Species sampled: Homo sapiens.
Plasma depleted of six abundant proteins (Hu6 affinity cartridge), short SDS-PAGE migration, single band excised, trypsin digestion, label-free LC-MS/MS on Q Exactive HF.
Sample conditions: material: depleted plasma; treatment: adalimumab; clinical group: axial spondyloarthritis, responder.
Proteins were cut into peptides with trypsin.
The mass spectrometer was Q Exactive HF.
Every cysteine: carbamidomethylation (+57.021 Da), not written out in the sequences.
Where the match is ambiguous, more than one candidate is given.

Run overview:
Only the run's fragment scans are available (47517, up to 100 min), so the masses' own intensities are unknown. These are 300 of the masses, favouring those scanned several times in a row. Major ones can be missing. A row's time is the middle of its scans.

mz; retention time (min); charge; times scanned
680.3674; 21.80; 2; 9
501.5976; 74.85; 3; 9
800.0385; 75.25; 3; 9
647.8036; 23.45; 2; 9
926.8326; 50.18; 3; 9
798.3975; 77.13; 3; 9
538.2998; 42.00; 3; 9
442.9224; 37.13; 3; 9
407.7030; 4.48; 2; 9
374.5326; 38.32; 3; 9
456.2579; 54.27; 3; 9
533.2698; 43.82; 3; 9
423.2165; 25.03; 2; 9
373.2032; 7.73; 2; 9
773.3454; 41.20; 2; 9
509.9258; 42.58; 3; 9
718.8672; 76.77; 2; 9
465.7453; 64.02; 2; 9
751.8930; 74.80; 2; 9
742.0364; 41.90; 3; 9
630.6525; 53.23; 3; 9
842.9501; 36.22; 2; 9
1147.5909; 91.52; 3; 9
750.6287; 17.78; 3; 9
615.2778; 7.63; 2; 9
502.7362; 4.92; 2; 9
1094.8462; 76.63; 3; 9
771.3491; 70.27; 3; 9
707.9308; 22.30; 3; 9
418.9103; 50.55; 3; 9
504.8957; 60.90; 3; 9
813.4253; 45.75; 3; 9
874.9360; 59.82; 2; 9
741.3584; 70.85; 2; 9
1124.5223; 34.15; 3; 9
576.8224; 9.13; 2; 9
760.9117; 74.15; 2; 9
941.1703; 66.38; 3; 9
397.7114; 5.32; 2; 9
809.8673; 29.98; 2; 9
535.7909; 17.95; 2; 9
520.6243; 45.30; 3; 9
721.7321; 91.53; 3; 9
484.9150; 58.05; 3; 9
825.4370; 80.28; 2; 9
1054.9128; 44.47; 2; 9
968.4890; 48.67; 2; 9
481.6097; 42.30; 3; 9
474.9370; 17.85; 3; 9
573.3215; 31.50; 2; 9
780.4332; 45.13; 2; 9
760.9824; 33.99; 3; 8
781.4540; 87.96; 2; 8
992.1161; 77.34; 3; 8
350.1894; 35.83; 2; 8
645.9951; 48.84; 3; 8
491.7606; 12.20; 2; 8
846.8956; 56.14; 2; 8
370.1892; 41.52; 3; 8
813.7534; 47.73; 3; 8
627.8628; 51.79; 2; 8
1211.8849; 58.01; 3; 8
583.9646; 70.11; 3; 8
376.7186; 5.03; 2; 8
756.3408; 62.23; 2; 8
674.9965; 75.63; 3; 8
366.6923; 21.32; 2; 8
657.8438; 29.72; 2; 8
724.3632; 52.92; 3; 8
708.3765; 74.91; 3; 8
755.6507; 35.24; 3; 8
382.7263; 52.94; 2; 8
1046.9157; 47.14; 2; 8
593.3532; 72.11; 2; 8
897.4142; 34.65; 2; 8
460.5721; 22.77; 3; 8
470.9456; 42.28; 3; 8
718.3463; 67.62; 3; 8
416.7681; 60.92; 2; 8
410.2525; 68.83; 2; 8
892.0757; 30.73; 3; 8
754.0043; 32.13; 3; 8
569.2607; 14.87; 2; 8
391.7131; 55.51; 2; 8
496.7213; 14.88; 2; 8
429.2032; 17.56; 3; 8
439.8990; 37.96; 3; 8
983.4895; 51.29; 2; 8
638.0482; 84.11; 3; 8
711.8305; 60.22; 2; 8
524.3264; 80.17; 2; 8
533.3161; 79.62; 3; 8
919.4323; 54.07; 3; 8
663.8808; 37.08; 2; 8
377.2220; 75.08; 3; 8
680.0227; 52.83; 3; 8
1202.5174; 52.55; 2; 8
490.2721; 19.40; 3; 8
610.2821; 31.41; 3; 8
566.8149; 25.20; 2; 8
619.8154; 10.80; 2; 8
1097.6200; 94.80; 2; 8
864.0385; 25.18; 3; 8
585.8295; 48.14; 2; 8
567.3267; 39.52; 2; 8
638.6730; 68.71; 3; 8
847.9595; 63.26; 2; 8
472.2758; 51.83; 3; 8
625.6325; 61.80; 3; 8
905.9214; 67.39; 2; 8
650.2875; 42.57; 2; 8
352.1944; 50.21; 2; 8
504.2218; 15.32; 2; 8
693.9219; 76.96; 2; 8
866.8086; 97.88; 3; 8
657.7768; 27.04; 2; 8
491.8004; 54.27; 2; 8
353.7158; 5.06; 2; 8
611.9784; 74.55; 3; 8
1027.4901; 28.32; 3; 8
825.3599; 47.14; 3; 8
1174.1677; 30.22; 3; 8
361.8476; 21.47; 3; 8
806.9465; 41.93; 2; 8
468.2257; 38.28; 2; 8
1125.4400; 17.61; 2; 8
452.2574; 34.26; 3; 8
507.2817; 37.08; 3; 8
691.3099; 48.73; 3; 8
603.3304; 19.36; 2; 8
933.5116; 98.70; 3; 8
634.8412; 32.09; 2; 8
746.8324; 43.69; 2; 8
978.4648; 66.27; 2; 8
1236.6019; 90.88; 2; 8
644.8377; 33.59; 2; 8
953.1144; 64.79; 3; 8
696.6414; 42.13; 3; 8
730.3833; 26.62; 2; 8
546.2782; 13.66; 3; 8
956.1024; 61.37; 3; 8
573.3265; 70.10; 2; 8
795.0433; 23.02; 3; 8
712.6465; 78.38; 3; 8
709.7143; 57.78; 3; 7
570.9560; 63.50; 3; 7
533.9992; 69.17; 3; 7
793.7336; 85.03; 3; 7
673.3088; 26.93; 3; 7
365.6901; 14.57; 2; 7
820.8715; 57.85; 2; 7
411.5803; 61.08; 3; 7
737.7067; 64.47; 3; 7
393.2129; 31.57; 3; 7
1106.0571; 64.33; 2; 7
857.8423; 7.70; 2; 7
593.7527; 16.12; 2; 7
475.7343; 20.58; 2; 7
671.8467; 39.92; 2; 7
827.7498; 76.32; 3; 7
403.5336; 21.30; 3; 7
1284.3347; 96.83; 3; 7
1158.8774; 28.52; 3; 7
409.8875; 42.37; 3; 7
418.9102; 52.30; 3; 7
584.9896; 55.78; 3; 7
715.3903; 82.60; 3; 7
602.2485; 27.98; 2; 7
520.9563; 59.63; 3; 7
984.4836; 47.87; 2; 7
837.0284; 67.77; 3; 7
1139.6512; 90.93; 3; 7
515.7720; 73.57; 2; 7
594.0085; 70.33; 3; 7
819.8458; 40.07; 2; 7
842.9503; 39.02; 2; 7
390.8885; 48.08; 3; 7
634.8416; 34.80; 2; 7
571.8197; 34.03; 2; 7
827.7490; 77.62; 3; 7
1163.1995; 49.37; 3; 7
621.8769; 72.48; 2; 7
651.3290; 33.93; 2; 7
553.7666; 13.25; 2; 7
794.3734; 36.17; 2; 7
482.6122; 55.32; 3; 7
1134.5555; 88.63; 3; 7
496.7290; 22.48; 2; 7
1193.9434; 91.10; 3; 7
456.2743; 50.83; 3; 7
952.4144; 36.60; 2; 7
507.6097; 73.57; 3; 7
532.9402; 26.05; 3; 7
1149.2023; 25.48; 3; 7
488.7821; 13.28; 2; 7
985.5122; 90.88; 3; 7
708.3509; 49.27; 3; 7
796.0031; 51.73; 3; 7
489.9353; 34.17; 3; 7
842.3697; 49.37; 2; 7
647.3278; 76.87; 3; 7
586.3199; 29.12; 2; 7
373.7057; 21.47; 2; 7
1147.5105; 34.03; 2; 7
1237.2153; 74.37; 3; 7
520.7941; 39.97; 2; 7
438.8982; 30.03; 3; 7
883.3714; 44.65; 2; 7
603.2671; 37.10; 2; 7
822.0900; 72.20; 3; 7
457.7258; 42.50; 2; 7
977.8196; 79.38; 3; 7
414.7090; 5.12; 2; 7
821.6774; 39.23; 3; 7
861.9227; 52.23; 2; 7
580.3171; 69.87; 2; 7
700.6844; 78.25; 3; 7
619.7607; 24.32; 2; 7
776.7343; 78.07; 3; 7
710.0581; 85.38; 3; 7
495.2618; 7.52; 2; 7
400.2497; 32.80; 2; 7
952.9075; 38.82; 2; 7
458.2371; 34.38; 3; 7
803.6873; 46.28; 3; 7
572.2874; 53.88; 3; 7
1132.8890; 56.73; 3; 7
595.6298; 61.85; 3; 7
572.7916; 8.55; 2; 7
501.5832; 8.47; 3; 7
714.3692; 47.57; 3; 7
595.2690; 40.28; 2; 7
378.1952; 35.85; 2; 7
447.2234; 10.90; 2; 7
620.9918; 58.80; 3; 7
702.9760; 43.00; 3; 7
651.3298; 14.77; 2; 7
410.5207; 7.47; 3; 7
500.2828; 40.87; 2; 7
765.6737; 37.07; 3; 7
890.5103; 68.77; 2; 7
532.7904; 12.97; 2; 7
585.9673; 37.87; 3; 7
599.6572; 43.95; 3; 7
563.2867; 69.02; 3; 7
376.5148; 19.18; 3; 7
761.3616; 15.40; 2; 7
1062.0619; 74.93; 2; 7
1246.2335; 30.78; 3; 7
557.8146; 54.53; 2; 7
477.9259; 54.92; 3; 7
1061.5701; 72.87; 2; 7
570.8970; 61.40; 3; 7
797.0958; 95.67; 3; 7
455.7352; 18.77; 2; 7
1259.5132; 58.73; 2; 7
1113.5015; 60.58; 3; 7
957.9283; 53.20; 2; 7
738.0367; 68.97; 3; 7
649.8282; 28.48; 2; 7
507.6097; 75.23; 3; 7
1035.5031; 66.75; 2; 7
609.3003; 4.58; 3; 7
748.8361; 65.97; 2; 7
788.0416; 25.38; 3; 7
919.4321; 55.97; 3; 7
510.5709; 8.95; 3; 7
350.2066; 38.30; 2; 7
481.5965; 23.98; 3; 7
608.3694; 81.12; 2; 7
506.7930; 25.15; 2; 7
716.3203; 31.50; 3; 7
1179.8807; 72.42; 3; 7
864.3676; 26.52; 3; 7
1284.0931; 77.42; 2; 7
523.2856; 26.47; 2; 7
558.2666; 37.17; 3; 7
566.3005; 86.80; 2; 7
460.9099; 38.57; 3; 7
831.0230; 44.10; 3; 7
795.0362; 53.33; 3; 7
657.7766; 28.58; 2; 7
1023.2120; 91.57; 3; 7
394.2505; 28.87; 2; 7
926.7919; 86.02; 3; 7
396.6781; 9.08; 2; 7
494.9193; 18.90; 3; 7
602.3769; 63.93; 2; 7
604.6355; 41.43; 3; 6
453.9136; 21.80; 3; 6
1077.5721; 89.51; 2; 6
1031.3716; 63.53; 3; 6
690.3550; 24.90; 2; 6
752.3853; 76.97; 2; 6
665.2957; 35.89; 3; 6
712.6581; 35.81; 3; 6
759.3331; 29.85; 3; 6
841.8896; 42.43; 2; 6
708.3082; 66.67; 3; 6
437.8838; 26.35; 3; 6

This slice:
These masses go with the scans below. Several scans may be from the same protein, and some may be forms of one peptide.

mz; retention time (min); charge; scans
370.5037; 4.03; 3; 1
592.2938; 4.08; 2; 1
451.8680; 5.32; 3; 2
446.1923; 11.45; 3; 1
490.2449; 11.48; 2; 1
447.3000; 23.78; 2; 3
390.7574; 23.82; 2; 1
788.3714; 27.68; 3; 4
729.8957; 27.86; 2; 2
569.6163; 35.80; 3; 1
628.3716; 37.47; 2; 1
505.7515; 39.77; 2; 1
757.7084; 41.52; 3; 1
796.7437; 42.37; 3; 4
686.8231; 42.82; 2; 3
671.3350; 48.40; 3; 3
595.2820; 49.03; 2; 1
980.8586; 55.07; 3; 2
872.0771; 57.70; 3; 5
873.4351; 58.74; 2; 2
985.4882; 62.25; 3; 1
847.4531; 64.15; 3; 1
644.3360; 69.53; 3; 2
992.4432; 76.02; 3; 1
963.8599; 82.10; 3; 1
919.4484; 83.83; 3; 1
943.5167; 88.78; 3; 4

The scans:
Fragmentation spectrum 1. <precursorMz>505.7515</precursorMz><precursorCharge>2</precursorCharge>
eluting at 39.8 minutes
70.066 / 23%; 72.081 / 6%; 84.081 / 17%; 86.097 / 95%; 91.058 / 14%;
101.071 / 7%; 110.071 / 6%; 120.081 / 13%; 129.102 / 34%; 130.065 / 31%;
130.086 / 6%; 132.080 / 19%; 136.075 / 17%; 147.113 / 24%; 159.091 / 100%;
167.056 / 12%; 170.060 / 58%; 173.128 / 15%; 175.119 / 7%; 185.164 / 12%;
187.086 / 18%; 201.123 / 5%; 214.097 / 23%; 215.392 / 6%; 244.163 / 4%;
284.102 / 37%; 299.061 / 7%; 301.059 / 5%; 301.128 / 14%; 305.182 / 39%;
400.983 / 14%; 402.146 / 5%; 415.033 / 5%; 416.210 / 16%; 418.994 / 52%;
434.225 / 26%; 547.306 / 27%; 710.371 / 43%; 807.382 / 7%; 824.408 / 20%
Best candidate: WNYIEGTK (secure)
Protein: Beta-Ala-His dipeptidase (CNDP1, Q96KN2)
Assignments:
| m/z | ion |
|---|---|
| 159.091 | imm(W) |
| 86.097 | imm(L/I) |
| 710.371 | y6 |
| 305.182 | y3 |
| 284.102 | b2-NH3 |
| 129.102 | y1-H2O |
| 547.306 | y5 |
| 434.225 | y4 |
| 147.113 | y1 |
| 824.408 | y7 |
| 84.081 | imm(K-NH3) |
| 136.075 | imm(Y) |
| 416.210 | y4-H2O |
| 301.128 | b2 |
| 807.382 | y7-NH3 |
| 130.086 | y1-NH3 |

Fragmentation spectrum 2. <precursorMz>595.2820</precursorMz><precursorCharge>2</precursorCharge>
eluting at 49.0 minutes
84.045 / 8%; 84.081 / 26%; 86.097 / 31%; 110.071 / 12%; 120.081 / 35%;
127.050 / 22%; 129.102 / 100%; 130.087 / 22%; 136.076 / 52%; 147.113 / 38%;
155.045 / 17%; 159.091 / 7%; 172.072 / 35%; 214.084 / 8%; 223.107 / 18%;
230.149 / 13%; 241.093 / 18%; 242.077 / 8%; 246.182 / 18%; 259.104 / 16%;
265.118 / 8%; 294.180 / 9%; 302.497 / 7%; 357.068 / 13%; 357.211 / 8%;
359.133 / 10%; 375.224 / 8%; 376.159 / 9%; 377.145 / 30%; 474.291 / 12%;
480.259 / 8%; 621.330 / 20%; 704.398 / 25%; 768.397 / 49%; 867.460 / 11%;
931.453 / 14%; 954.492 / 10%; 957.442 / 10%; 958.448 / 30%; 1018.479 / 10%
Best candidate: GNSYFM(ox)VEVK (secure)
Protein: Beta-Ala-His dipeptidase (CNDP1, Q96KN2)
Assignments:
| m/z | ion |
|---|---|
| 129.102 | y1-H2O |
| 136.076 | imm(Y) |
| 768.397 | y6 |
| 147.113 | y1 |
| 120.081 | imm(F) |
| 172.072 | b2 |
| 84.081 | imm(K-NH3) |
| 704.398 | y6-CH4SO |
| 130.087 | y1-NH3 |
| 621.330 | y5 |
| 246.182 | y2 |
| 241.093 | b3-H2O |
| 155.045 | b2-NH3 |
| 259.104 | b3 |
| 931.453 | y7 |
| 474.291 | y4 |
| 867.460 | y7-CH4SO |
| 954.492 | y8-CH4SO |
| 375.224 | y3 |
| 242.077 | b3-NH3 |
| 357.211 | y3-H2O |
| 84.045 | imm(E-H2O) |

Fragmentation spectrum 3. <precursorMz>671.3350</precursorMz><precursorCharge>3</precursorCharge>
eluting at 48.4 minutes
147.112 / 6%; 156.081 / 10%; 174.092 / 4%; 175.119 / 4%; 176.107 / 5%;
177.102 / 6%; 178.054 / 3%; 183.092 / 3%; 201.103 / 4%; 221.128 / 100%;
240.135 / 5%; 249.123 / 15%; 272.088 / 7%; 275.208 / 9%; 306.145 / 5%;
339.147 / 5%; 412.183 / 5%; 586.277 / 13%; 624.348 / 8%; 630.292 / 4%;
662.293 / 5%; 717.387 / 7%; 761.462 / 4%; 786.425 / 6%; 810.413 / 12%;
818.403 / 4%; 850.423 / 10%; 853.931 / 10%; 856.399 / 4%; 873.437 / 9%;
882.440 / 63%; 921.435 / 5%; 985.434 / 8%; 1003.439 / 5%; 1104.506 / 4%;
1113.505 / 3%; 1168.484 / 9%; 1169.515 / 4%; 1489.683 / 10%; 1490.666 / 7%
Best candidate: TFGSGEADCGLRPLFEKK (probable)
Protein: Prothrombin (F2, P00734)
Assignments:
| m/z | ion |
|---|---|
| 221.128 | a2 |
| 882.440 | y16++ |
| 249.123 | b2 |
| 810.413 | y14++ |
| 853.931 | y15++ |
| 873.437 | y16-H2O++ |
| 275.208 | y2 |
| 624.348 | y10++ |
| 717.387 | y12++ |
| 147.112 | y1 |
| 306.145 | b3 |
| 761.462 | y6 |

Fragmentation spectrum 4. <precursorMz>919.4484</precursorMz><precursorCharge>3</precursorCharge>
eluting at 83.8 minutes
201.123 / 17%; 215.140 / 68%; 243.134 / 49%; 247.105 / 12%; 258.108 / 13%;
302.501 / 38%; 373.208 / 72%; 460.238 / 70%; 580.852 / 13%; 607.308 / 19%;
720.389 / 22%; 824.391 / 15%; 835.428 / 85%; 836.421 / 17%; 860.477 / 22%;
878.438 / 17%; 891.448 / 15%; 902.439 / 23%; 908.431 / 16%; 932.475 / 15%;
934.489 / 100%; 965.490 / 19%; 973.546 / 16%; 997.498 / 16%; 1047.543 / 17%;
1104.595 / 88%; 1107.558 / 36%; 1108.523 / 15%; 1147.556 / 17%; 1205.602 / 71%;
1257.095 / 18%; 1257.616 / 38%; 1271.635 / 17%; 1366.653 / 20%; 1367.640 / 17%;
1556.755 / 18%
Best candidate: IEDGFSLKEQLQ(deam)DM(ox)GLVDLFSPEK at M+1 (probable)
Protein: Antithrombin-III (SERPINC1, P01008)
Assignments:
| m/z | ion |
|---|---|
| 934.489 | y8 |
| 1104.595 | y10 |
| 835.428 | y7 |
| 373.208 | y3 |
| 460.238 | y4 |
| 215.140 | a2 |
| 243.134 | b2 |
| 902.439 | b16-H2O++ |
| 720.389 | y6 |
| 1366.653 | y12 |
| 965.490 | y17-CH4SO++ |
| 607.308 | y5 |
| 1257.095 | y22++ |
| 201.123 | SL internal |
| 1147.556 | b10 |
| 997.498 | y17++ |
| 258.108 | EQ internal |

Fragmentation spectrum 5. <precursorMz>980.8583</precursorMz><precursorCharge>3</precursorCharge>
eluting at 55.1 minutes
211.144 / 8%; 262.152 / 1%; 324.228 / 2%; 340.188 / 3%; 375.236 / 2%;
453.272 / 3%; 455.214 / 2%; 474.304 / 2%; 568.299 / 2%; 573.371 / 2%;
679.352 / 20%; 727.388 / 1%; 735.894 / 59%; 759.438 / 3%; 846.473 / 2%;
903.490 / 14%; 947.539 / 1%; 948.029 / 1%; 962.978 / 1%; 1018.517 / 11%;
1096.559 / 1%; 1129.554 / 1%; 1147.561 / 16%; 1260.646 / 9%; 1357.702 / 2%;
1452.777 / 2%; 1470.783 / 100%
Best candidate: not identified

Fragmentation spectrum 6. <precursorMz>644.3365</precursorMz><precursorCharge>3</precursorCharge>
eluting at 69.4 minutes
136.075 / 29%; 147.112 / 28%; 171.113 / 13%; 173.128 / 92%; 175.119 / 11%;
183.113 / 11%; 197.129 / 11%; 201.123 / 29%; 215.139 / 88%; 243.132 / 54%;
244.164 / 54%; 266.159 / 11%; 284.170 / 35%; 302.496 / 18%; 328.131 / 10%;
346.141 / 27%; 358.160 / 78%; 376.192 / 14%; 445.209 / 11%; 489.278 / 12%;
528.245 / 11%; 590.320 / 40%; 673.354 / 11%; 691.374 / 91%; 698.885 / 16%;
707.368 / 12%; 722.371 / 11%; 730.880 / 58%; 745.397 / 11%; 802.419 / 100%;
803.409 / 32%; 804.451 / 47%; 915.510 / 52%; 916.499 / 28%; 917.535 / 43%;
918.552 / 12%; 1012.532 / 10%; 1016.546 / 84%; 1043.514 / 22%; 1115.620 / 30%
Best candidate: IEDLPTM(ox)VTLGNSFLHK (secure)
Protein: von Willebrand factor (VWF, P04275)
Assignments:
| m/z | ion |
|---|---|
| 802.419 | y7 |
| 173.128 | VT-CO internal |
| 215.139 | a2 |
| 1016.546 | y9 |
| 358.160 | b3 |
| 730.880 | y13++ |
| 243.132 | b2 |
| 915.510 | y8 |
| 284.170 | y2 |
| 1115.620 | y10 |
| 201.123 | VT internal |
| 147.112 | y1 |
| 346.141 | PTM(ox) internal |
| 698.885 | y13-CH4SO++ |
| 171.113 | LG internal |
| 722.371 | y13-NH3++ |
| 183.113 | VT-H2O internal |
| 445.209 | PTM(ox)V internal |
| 266.159 | y2-H2O |
| 745.397 | y6 |
| 673.354 | y12-H2O++ |
| 328.131 | PTM(ox)-H2O internal |

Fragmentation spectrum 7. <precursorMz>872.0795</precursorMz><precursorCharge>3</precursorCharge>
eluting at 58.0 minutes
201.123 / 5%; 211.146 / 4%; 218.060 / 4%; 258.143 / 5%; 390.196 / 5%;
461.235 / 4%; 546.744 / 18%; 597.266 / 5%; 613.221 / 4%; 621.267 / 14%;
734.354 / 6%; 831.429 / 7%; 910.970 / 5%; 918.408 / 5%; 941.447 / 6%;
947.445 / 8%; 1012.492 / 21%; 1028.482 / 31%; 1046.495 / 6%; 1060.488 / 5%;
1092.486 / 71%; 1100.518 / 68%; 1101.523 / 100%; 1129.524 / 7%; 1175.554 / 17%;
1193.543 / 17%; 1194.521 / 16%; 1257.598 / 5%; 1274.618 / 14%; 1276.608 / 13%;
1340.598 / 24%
Best candidate: VEKPTADAEAYVFTPNM(ox)ICAGGEK (probable)
Protein: Complement C1s subcomponent (C1S, P09871)
Assignments:
| m/z | ion |
|---|---|
| 1092.486 | y10 |
| 1028.482 | y10-CH4SO |
| 1340.598 | y12 |
| 1012.492 | b10 |
| 546.744 | y10++ |
| 1175.554 | b11 |
| 1193.543 | y11 |
| 1274.618 | b12 |
| 621.267 | y6 |
| 1129.524 | y21++ |
| 941.447 | b9 |
| 734.354 | y7 |
| 1257.598 | b12-NH3 |
| 258.143 | y2-H2O |
| 597.266 | y11++ |
| 390.196 | y4 |
| 201.123 | a2 |
| 461.235 | y5 |

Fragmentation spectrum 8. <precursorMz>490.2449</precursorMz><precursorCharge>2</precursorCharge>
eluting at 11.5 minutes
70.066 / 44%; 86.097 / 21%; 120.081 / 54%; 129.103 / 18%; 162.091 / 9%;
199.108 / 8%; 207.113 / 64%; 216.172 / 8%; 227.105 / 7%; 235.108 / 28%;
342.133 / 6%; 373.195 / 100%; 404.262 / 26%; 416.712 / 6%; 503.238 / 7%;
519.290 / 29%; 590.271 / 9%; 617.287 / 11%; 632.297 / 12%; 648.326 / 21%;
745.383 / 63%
Best candidate: FSPEN(deam)TRK (secure)
Protein: Antithrombin-III (SERPINC1, P01008)
Assignments:
| m/z | ion |
|---|---|
| 373.195 | y6++ |
| 207.113 | a2 |
| 745.383 | y6 |
| 120.081 | imm(F) |
| 70.066 | imm(P) |
| 519.290 | y4 |
| 235.108 | b2 |
| 404.262 | y3 |
| 648.326 | y5 |
| 129.103 | y1-H2O |
| 199.108 | PE-CO internal |
| 227.105 | PE internal |
| 416.712 | y7++ |

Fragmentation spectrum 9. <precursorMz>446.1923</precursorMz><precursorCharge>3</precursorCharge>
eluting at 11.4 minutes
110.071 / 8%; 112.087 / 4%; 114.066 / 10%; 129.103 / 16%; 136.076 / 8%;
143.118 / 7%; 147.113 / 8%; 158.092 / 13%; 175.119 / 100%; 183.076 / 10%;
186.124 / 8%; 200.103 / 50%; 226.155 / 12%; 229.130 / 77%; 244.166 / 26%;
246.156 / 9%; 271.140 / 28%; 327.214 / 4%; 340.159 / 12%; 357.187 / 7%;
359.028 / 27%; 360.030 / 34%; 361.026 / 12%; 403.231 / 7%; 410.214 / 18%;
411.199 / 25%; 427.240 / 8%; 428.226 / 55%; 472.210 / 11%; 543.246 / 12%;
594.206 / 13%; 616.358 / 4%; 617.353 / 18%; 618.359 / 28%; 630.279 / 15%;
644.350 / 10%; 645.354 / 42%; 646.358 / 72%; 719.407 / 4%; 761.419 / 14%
Best candidate: (pyro)-QCGHQISACHR (secure)
Protein: Plasma kallikrein (KLKB1, P03952)
Assignments:
| m/z | ion |
|---|---|
| 175.119 | y1 |
| 630.279 | y5 |
| 594.206 | b5 |
| 158.092 | y1-NH3 |
| 543.246 | y4 |
| 472.210 | y3 |
| 110.071 | imm(H) |
| 112.087 | imm(R-NH3) |

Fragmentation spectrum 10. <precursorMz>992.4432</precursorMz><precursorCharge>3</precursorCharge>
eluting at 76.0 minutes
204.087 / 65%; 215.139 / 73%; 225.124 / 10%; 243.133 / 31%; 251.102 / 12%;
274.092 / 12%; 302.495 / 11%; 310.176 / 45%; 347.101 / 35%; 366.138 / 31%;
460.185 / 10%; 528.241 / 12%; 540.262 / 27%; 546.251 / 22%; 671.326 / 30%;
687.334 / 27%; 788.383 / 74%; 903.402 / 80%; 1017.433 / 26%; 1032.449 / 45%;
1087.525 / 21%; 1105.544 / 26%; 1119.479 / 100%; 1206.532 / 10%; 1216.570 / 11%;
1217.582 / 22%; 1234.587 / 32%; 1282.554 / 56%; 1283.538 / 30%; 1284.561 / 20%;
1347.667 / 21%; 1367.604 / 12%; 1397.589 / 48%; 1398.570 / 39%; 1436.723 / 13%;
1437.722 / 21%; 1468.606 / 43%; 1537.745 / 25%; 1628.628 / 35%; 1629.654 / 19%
Best candidate: ELSSFIDKGQELCADYSEN(deam)TFTEYK (secure)
Protein: Vitamin D-binding protein (GC, P02774)
Assignments:
| m/z | ion |
|---|---|
| 1119.479 | y9 |
| 903.402 | y7 |
| 788.383 | y6 |
| 215.139 | a2 |
| 1282.554 | y10 |
| 1397.589 | y11 |
| 1032.449 | y8 |
| 310.176 | y2 |
| 1468.606 | y12 |
| 347.101 | CAD internal |
| 1628.628 | y13 |
| 1234.587 | b11 |
| 243.133 | b2 |
| 687.334 | y5 |
| 540.262 | y4 |
| 1105.544 | b10 |
| 546.251 | b5-H2O |
| 1217.582 | b11-NH3 |
| 1347.667 | b12 |
| 1087.525 | b10-H2O |
| 251.102 | YS internal |
| 1216.570 | b11-H2O |
| 1206.532 | y20++ |
| 225.124 | b2-H2O |
| 460.185 | LCAD internal |

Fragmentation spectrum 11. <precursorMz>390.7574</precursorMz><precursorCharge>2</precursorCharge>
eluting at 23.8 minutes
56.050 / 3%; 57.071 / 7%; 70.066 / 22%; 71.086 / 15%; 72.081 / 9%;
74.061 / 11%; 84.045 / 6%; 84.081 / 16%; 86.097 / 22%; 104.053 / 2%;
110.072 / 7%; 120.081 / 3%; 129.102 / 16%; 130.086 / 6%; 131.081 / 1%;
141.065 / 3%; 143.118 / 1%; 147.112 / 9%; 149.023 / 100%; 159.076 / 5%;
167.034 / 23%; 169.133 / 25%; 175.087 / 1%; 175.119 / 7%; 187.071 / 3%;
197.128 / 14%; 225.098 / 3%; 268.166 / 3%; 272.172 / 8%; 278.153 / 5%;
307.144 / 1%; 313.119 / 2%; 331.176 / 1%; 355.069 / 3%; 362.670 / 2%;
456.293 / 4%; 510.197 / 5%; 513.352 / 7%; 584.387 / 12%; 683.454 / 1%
Best candidate: PVAPLRK (probable)
Protein: Complement C1s subcomponent (C1S, P09871)
Assignments:
| m/z | ion |
|---|---|
| 169.133 | a2 |
| 70.066 | imm(P) |
| 86.097 | imm(L/I) |
| 129.102 | y1-H2O |
| 84.081 | imm(K-NH3) |
| 197.128 | b2 |
| 584.387 | y5 |
| 147.112 | y1 |
| 72.081 | imm(V) |
| 513.352 | y4 |
| 130.086 | y1-NH3 |
| 268.166 | b3 |
| 683.454 | y6 |

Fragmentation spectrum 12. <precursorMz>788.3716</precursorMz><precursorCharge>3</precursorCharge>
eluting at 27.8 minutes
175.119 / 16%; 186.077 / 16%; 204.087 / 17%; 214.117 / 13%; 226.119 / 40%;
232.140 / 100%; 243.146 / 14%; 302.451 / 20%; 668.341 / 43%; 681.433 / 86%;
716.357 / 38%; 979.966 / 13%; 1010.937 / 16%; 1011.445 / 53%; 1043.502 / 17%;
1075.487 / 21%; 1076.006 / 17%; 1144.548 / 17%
Best candidate: unidentified

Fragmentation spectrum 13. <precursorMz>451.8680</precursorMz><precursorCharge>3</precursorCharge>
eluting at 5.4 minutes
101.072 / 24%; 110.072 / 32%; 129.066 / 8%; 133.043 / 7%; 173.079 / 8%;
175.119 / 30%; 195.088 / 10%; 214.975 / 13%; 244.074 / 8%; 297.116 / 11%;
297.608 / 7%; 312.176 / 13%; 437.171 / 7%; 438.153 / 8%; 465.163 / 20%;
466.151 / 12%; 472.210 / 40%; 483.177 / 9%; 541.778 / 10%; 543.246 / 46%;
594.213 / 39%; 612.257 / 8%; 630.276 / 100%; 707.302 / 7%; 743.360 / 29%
Against scan 9, this peptide measures about 17.03 Da heavier. Recurring here: scan 9's y1, y3, y4 and y5.
Best candidate: QCGHQISACHR (secure)
Protein: Plasma kallikrein (KLKB1, P03952)
Assignments:
| m/z | ion |
|---|---|
| 630.276 | y5 |
| 543.246 | y4 |
| 472.210 | y3 |
| 594.213 | b5-NH3 |
| 110.072 | imm(H) |
| 175.119 | y1 |
| 743.360 | y6 |
| 101.072 | a1 |
| 465.163 | b4-H2O |
| 312.176 | y2 |
| 466.151 | b4-NH3 |
| 297.116 | b5-H2O++ |
| 195.088 | GH internal |
| 483.177 | b4 |
| 297.608 | b5-NH3++ |
| 707.302 | b6-NH3 |
| 133.043 | imm(C(cam)) |

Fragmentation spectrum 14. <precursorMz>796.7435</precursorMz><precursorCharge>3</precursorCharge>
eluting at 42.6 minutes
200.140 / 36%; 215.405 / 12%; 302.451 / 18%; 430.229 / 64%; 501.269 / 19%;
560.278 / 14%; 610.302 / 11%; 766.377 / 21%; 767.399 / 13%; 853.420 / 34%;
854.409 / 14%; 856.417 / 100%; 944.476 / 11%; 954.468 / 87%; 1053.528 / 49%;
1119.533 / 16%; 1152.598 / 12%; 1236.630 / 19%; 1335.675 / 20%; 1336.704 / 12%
Best candidate: N(deam)ILDRQDPPSVVVTSHQAPGEK (uncertain) or NILDRQ(deam)DPPSVVVTSHQAPGEK (outside chance)
Protein: Zinc-alpha-2-glycoprotein (AZGP1, P25311)
Assignments (best match):
| m/z | ion |
|---|---|
| 856.417 | b7 |
| 954.468 | y9 |
| 430.229 | y4 |
| 1053.528 | y10 |
| 853.420 | y8 |
| 766.377 | y7 |
| 1335.675 | b12 |
| 1236.630 | b11 |
| 501.269 | y5 |
| 1119.533 | b10-H2O |
| 560.278 | b10-H2O++ |
| 1152.598 | y11 |
| 610.302 | b11-NH3++ |
| 944.476 | b17++ |

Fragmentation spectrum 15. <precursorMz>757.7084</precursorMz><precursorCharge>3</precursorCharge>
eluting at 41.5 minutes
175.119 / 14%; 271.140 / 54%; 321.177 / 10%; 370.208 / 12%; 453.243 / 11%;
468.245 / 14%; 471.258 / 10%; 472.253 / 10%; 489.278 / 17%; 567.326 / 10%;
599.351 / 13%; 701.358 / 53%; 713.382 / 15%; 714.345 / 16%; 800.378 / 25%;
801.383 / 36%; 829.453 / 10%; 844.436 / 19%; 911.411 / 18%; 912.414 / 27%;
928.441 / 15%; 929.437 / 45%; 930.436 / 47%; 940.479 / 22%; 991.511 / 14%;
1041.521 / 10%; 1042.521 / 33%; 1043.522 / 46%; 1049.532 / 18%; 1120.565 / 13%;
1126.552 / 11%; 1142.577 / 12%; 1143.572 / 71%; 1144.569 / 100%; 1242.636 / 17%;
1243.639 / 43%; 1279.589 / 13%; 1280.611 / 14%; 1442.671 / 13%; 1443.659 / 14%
Best candidate: IRITDNMFCAGYKPDEGKR (secure)
Protein: Prothrombin (F2, P00734)
Assignments:
| m/z | ion |
|---|---|
| 701.358 | y6 |
| 844.436 | b7 |
| 1049.532 | y9 |
| 489.278 | y4 |
| 714.345 | y12++ |
| 713.382 | b6 |
| 175.119 | y1 |
| 991.511 | b8 |
| 1280.611 | y11 |
| 1279.589 | b11 |
| 1442.671 | b12 |
| 599.351 | b5 |
| 1120.565 | y10 |
| 472.253 | y4-NH3 |
| 829.453 | y7 |

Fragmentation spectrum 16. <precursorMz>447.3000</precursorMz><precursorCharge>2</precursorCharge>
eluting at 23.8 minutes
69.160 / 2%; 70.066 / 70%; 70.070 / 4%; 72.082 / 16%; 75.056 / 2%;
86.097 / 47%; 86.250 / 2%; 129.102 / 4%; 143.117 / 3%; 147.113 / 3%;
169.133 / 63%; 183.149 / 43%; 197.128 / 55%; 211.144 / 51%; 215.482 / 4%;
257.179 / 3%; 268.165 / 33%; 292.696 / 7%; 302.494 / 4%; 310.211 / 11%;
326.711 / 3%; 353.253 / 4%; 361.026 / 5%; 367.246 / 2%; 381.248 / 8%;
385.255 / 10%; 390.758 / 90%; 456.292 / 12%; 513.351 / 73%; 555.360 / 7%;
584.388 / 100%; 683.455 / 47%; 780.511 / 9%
Compared with scan 11, this peptide measures about 113.09 Da heavier. Recurring here: scan 11's y1, y4, y5 and y6. Shifted by that mass: scan 11's b2 to 310.211 (b3 here), b3 to 381.248 (b4 here).
Best candidate: LPVAPLRK (secure)
Protein: Complement C1s subcomponent (C1S, P09871)
Assignments:
| m/z | ion |
|---|---|
| 584.388 | y5 |
| 390.758 | y7++ |
| 513.351 | y4 |
| 70.066 | imm(P) |
| 169.133 | PV-CO internal |
| 197.128 | PV internal |
| 211.144 | b2 |
| 683.455 | y6 |
| 86.097 | imm(L/I) |
| 183.149 | a2 |
| 268.165 | PVA internal |
| 72.082 | imm(V) |
| 310.211 | b3 |
| 780.511 | y7 |
| 381.248 | b4 |
| 292.696 | y5++ |
| 353.253 | a4 |
| 129.102 | y1-H2O |
| 257.179 | y4++ |
| 147.113 | y1 |
| 367.246 | PLR internal |

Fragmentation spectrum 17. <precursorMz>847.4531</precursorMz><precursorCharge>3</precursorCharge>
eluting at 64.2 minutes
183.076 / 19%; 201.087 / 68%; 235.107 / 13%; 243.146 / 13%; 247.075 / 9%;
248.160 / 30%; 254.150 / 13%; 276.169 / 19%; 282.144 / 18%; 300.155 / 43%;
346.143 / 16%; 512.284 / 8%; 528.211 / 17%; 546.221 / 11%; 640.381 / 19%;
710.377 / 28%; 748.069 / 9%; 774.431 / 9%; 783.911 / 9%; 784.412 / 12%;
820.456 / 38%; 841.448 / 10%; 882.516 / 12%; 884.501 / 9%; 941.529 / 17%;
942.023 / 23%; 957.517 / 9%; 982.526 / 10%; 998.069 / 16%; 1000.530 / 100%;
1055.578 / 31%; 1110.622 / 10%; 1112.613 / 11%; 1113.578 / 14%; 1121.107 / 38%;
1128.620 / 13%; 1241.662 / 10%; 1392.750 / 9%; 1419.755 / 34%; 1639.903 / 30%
Best candidate: EAVMDINKPGPLFKPENGLLETK (secure)
Protein: Vitamin K-dependent protein S (PROS1, P07225)
Assignments:
| m/z | ion |
|---|---|
| 1000.530 | y9 |
| 201.087 | b2 |
| 300.155 | b3 |
| 820.456 | y15++ |
| 1121.107 | y20++ |
| 1055.578 | y19++ |
| 1639.903 | y15 |
| 248.160 | y2 |
| 942.023 | y17++ iso1 |
| 640.381 | PGPLFK internal |
| 183.076 | b2-H2O |
| 276.169 | FK internal |
| 282.144 | b3-H2O |
| 941.529 | y17++ |
| 528.211 | b5-H2O |
| 346.143 | VMD internal |
| 998.069 | y18++ |
| 1128.620 | y10 |
| 243.146 | NK internal |
| 546.221 | b5 |
| 841.448 | parent-H2O+++ |
| 1110.622 | y10-H2O |
| 982.526 | y9-H2O |
| 884.501 | y16++ |
| 247.075 | MD internal |
| 774.431 | y7 |
| 512.284 | PGPLF internal |

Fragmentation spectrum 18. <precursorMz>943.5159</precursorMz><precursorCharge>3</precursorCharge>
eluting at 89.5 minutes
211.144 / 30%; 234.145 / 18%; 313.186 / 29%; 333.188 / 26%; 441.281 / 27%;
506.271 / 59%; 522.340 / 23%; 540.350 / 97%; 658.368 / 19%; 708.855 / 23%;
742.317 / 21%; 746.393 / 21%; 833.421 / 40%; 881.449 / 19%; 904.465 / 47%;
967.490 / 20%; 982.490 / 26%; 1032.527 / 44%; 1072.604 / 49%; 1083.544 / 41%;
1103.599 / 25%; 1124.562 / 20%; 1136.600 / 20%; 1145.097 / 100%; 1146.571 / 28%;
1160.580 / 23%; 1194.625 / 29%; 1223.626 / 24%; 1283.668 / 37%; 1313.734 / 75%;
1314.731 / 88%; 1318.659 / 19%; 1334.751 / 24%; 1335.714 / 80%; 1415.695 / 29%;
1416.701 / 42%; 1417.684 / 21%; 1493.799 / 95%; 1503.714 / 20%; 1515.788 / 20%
Best candidate: no confident match

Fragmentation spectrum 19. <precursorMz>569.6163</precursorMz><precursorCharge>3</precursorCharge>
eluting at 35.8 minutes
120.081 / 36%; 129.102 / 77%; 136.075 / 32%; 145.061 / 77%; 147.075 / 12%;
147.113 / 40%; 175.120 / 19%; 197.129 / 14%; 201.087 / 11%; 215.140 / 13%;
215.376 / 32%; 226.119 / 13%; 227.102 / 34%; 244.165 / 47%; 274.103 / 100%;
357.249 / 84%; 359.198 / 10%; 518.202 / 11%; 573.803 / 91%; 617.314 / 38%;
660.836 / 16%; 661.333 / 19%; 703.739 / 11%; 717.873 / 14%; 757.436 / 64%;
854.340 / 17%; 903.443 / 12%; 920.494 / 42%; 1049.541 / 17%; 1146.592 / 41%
Best candidate: SGELSSPEYPRPYPK (secure)
Protein: Mannan-binding lectin serine protease 2 (MASP2, O00187)
Assignments:
| m/z | ion |
|---|---|
| 274.103 | b3 |
| 573.803 | y9++ |
| 145.061 | b2 |
| 129.102 | y1-H2O |
| 757.436 | y6 |
| 244.165 | y2 |
| 920.494 | y7 |
| 1146.592 | y9 |
| 147.113 | y1 |
| 617.314 | y10++ |
| 227.102 | PE internal |
| 136.075 | imm(Y) |
| 661.333 | y11++ iso1 |
| 1049.541 | y8 |
| 660.836 | y11++ |

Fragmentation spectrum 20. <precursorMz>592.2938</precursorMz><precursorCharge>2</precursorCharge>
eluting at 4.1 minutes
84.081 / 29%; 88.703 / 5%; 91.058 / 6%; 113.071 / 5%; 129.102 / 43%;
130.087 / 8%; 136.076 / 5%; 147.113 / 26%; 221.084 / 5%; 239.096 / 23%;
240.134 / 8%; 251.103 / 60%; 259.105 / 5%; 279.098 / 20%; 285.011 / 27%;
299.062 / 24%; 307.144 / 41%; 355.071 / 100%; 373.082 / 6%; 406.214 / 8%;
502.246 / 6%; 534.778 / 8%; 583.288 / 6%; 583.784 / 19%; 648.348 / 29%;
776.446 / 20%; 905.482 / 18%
Best candidate: DYEKNKVCK (secure)
Protein: Vitamin D-binding protein (GC, P02774)
Assignments:
| m/z | ion |
|---|---|
| 251.103 | a2 |
| 129.102 | y1-H2O |
| 307.144 | y2 |
| 84.081 | imm(K-NH3) |
| 648.348 | y5 |
| 147.113 | y1 |
| 776.446 | y6 |
| 279.098 | b2 |
| 583.784 | parent-NH3++ |
| 905.482 | y7 |
| 534.778 | y8++ |
| 130.087 | y1-NH3 |
| 406.214 | y3 |
| 502.246 | NKVC internal |
| 583.288 | parent-H2O++ |
| 136.076 | imm(Y) |

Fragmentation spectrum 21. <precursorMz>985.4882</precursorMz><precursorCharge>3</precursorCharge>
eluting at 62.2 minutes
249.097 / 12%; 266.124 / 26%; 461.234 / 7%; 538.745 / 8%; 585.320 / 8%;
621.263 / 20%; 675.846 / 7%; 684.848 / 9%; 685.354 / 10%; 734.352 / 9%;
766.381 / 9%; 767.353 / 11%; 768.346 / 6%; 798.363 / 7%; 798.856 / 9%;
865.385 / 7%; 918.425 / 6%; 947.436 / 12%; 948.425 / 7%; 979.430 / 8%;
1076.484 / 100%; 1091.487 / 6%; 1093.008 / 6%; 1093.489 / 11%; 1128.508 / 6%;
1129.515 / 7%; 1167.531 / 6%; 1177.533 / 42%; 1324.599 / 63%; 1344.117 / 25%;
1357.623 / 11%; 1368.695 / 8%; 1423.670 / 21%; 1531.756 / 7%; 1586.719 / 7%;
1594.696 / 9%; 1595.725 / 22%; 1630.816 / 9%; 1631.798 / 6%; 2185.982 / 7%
Against scan 7, the neutral mass is about 340.23 Da heavier. Shared peaks include that scan's y5, y6 and y7.
Best candidate: EVKVEKPTADAEAYVFTPNMICAGGEK (probable)
Protein: Complement C1s subcomponent (C1S, P09871)
Assignments:
| m/z | ion |
|---|---|
| 1076.484 | y10 |
| 1324.599 | y12 |
| 1177.533 | y11 |
| 1423.670 | y13 |
| 621.263 | y6 |
| 685.354 | b13++ iso1 |
| 684.848 | b13++ |
| 766.381 | b14++ |
| 1630.816 | b15 |
| 734.352 | y7 |
| 585.320 | b5 |
| 979.430 | y9 |
| 538.745 | y10++ |
| 1368.695 | b13 |
| 865.385 | y8 |
| 675.846 | b13-H2O++ |
| 1531.756 | b14 |
| 461.234 | y5 |
| 1586.719 | y14 |

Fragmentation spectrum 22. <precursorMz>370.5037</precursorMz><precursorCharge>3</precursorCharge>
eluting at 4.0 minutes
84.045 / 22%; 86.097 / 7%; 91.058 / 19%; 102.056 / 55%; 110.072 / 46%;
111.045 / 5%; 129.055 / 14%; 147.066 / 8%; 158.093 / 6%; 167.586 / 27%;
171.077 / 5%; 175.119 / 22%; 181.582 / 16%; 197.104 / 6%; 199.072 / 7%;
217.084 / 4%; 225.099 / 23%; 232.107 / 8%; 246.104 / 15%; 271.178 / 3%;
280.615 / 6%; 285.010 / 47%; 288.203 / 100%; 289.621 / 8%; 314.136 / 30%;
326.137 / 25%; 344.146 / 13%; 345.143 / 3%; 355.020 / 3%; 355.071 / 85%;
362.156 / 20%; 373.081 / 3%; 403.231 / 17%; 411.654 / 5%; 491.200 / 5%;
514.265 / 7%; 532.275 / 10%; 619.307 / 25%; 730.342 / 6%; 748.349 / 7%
Best candidate: HSHESQ(deam)DLR (secure)
Protein: Histidine-rich glycoprotein (HRG, P04196)
Assignments:
| m/z | ion |
|---|---|
| 288.203 | y2 |
| 102.056 | imm(E) |
| 110.072 | imm(H) |
| 619.307 | y5 |
| 225.099 | b2 |
| 175.119 | y1 |
| 84.045 | imm(E-H2O) |
| 362.156 | b3 |
| 403.231 | y3 |
| 181.582 | b3++ |
| 246.104 | b4++ |
| 344.146 | b3-H2O |
| 532.275 | y4 |
| 289.621 | b5++ |
| 199.072 | ES-H2O internal |
| 514.265 | y4-H2O |
| 748.349 | y6 |
| 86.097 | imm(L/I) |
| 158.093 | y1-NH3 |
| 280.615 | b5-H2O++ |
| 197.104 | a2 |
| 730.342 | y6-H2O |
| 411.654 | b7++ |
| 491.200 | b4 |
| 217.084 | ES internal |
| 271.178 | y2-NH3 |

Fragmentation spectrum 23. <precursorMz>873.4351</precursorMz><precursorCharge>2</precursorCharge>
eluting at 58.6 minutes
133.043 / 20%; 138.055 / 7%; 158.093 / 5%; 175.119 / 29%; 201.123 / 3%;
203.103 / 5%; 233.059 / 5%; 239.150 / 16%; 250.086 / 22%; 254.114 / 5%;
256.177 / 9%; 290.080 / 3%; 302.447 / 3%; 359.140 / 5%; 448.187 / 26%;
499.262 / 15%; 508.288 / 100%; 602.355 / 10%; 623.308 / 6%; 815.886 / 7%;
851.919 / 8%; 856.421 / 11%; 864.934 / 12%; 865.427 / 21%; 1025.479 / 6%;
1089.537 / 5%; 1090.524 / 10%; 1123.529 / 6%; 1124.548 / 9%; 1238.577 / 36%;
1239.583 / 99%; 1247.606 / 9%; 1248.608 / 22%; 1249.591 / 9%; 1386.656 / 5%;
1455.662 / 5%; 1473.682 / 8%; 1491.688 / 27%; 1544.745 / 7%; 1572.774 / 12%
Best candidate: VRGGEGTGYFVDFSVR (probable)
Protein: Histidine-rich glycoprotein (HRG, P04196)
Assignments:
| m/z | ion |
|---|---|
| 508.288 | y4 |
| 1238.577 | b12 |
| 175.119 | y1 |
| 239.150 | b2-NH3 |
| 499.262 | b5 |
| 256.177 | b2 |
| 1247.606 | y11 |
| 1455.662 | b14-NH3 |
| 1089.537 | y9 |
| 158.093 | y1-NH3 |

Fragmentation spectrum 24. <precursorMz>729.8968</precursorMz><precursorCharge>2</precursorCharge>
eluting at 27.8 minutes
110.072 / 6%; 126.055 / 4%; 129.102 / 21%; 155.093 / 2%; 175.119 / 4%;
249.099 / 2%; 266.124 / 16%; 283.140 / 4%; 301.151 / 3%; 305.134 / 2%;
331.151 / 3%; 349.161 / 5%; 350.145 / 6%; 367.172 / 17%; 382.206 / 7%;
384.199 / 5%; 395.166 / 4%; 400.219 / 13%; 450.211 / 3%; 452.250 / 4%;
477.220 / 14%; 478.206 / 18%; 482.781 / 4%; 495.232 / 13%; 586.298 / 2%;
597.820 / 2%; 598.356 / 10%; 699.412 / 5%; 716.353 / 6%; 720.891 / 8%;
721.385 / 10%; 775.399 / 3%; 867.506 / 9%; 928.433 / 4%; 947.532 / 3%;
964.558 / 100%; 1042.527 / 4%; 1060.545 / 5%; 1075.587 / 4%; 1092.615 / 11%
Best candidate: QTHQPPAPNSLIR (secure)
Protein: Complement C1q subcomponent subunit C (C1QC, P02747)
Assignments:
| m/z | ion |
|---|---|
| 964.558 | y9 |
| 478.206 | b4-NH3 |
| 367.172 | b3 |
| 266.124 | HQ internal |
| 477.220 | b4-H2O |
| 495.232 | b4 |
| 1092.615 | y10 |
| 721.385 | parent-NH3++ |
| 867.506 | y8 |
| 720.891 | parent-H2O++ |
| 350.145 | b3-NH3 |
| 110.072 | imm(H) |
| 349.161 | b3-H2O |
| 699.412 | y6 |
| 283.140 | APN internal |
| 1075.587 | y10-NH3 |
| 482.781 | y9++ |
| 175.119 | y1 |
| 947.532 | y9-NH3 |
| 586.298 | b11++ |

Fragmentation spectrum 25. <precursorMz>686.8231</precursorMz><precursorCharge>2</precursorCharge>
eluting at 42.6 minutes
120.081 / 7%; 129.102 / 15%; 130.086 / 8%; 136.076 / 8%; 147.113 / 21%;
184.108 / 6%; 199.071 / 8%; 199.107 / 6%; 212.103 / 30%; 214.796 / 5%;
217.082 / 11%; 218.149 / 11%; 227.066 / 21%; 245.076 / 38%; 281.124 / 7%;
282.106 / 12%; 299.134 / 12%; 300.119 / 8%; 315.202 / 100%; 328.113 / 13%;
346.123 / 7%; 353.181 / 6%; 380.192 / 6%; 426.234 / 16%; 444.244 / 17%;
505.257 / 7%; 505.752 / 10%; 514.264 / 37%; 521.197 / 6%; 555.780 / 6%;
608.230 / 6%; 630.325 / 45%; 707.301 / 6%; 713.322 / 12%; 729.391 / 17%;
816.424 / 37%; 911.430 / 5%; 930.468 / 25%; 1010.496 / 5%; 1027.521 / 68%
Best candidate: EDTPNSVWEPAK (secure)
Protein: Complement C1s subcomponent (C1S, P09871)
Assignments:
| m/z | ion |
|---|---|
| 315.202 | y3 |
| 1027.521 | y9 |
| 630.325 | y5 |
| 245.076 | b2 |
| 514.264 | y9++ |
| 816.424 | y7 |
| 212.103 | PN internal |
| 930.468 | y8 |
| 227.066 | b2-H2O |
| 147.113 | y1 |
| 444.244 | y4 |
| 729.391 | y6 |
| 426.234 | y4-H2O |
| 129.102 | y1-H2O |
| 328.113 | b3-H2O |
| 299.134 | PNS internal |
| 713.322 | PNSVWE internal |
| 217.082 | a2 |
| 218.149 | y2 |
| 505.752 | y9-NH3++ |
| 130.086 | y1-NH3 |
| 281.124 | PNS-H2O internal |
| 505.257 | y9-H2O++ |
| 346.123 | b3 |
| 199.107 | TP internal |
| 555.780 | y10-H2O++ |
| 184.108 | PN-CO internal |
| 1010.496 | y9-NH3 |

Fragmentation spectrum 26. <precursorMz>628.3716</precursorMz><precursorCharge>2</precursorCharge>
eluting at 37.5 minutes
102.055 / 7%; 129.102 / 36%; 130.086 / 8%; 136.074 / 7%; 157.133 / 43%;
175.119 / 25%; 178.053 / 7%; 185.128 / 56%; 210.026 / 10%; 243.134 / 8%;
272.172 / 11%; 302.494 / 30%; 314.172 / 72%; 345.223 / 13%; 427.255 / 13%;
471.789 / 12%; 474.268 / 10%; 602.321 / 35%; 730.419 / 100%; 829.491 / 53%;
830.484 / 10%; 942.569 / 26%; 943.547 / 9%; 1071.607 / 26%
Best candidate: ALELVKQEGLR (secure)
Protein: Phospholipid transfer protein (PLTP, P55058)
Assignments:
| m/z | ion |
|---|---|
| 730.419 | y6 |
| 314.172 | b3 |
| 185.128 | b2 |
| 829.491 | y7 |
| 157.133 | a2 |
| 602.321 | y5 |
| 1071.607 | y9 |
| 942.569 | y8 |
| 175.119 | y1 |
| 427.255 | b4 |
| 345.223 | y3 |
| 471.789 | y8++ |
| 474.268 | y4 |
| 243.134 | LE internal |
| 102.055 | imm(E) |

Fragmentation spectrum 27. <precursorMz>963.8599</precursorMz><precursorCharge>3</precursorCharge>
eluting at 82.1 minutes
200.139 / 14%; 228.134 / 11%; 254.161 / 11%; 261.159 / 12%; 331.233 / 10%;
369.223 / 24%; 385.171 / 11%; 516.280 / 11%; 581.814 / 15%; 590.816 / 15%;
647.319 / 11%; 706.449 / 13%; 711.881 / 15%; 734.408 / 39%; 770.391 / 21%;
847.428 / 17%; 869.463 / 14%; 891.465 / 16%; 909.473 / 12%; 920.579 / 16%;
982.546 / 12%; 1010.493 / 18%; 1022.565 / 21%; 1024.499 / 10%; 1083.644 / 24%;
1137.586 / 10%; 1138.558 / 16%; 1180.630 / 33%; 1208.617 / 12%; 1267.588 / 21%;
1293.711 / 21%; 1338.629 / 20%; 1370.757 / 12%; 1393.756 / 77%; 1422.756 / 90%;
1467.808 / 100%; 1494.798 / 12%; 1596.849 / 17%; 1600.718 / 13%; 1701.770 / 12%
Best candidate: PRPGVTEATITGLEPGTEYTIYVIALK (probable)
Protein: Fibronectin (FN1, P02751)
Assignments:
| m/z | ion |
|---|---|
| 1467.808 | y13 |
| 1422.756 | b14 |
| 734.408 | y13++ |
| 1180.630 | b12 |
| 1083.644 | y9 |
| 1022.565 | b10 |
| 1293.711 | b13 |
| 1596.849 | y14 |
| 920.579 | y8 |
| 891.465 | b9-H2O |
| 711.881 | b14++ |
| 581.814 | b12-H2O++ |
| 590.816 | b12++ |
| 706.449 | y6 |
| 909.473 | b9 |
| 1370.757 | y12 |
| 254.161 | b2 |
| 385.171 | EPGT internal |
| 331.233 | y3 |

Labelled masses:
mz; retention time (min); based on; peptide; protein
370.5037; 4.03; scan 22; HSHESQ(deam)DLR; HRG
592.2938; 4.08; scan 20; DYEKNKVCK; GC
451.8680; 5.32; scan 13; QCGHQISACHR; KLKB1
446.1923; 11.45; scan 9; (pyro)-QCGHQISACHR; KLKB1
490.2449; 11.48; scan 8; FSPEN(deam)TRK; SERPINC1
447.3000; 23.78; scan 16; LPVAPLRK; C1S
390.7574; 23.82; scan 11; PVAPLRK; C1S
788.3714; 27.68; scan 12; no label; -
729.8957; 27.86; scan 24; QTHQPPAPNSLIR; C1QC
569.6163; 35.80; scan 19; SGELSSPEYPRPYPK; MASP2
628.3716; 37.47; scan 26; ALELVKQEGLR; PLTP
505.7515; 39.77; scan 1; WNYIEGTK; CNDP1
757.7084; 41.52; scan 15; IRITDNMFCAGYKPDEGKR; F2
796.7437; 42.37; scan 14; N(deam)ILDRQDPPSVVVTSHQAPGEK (site uncertain); AZGP1
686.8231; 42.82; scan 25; EDTPNSVWEPAK; C1S
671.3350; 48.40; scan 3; TFGSGEADCGLRPLFEKK; F2
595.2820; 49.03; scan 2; GNSYFM(ox)VEVK; CNDP1
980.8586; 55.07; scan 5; no label; -
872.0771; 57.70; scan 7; VEKPTADAEAYVFTPNM(ox)ICAGGEK; C1S
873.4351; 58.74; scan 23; VRGGEGTGYFVDFSVR; HRG
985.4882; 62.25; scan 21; EVKVEKPTADAEAYVFTPNMICAGGEK; C1S
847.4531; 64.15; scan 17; EAVMDINKPGPLFKPENGLLETK; PROS1
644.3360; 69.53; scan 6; IEDLPTM(ox)VTLGNSFLHK; VWF
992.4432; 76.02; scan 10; ELSSFIDKGQELCADYSEN(deam)TFTEYK; GC
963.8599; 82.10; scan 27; PRPGVTEATITGLEPGTEYTIYVIALK; FN1
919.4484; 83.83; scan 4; IEDGFSLKEQLQ(deam)DM(ox)GLVDLFSPEK at M+1; SERPINC1
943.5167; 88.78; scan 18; no label; -

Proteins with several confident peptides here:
- Scans 1 and 2: 2 peptides of Beta-Ala-His dipeptidase (CNDP1, Q96KN2). These scans cover residues 245-254 and 487-494 of its 507 residues.
- Scans 3 and 15: 2 peptides of Prothrombin (F2, P00734). These scans cover residues 328-345 and 542-560 of its 622 residues.
- Scans 4 and 8: 2 peptides of Antithrombin-III (SERPINC1, P01008). These scans cover residues 261-268 and 357-380 of its 464 residues.
- Scans 7, 11, 16, 21 and 25: 5 peptides of Complement C1s subcomponent (C1S, P09871). These scans cover residues 297-308, 587-594 and 597-623 of its 688 residues.
- Scans 10 and 20: 2 peptides of Vitamin D-binding protein (GC, P02774). These scans cover residues 22-30 and 395-419 of its 474 residues.
- Scans 22 and 23: 2 peptides of Histidine-rich glycoprotein (HRG, P04196). These scans cover residues 112-120 and 186-201 of its 525 residues.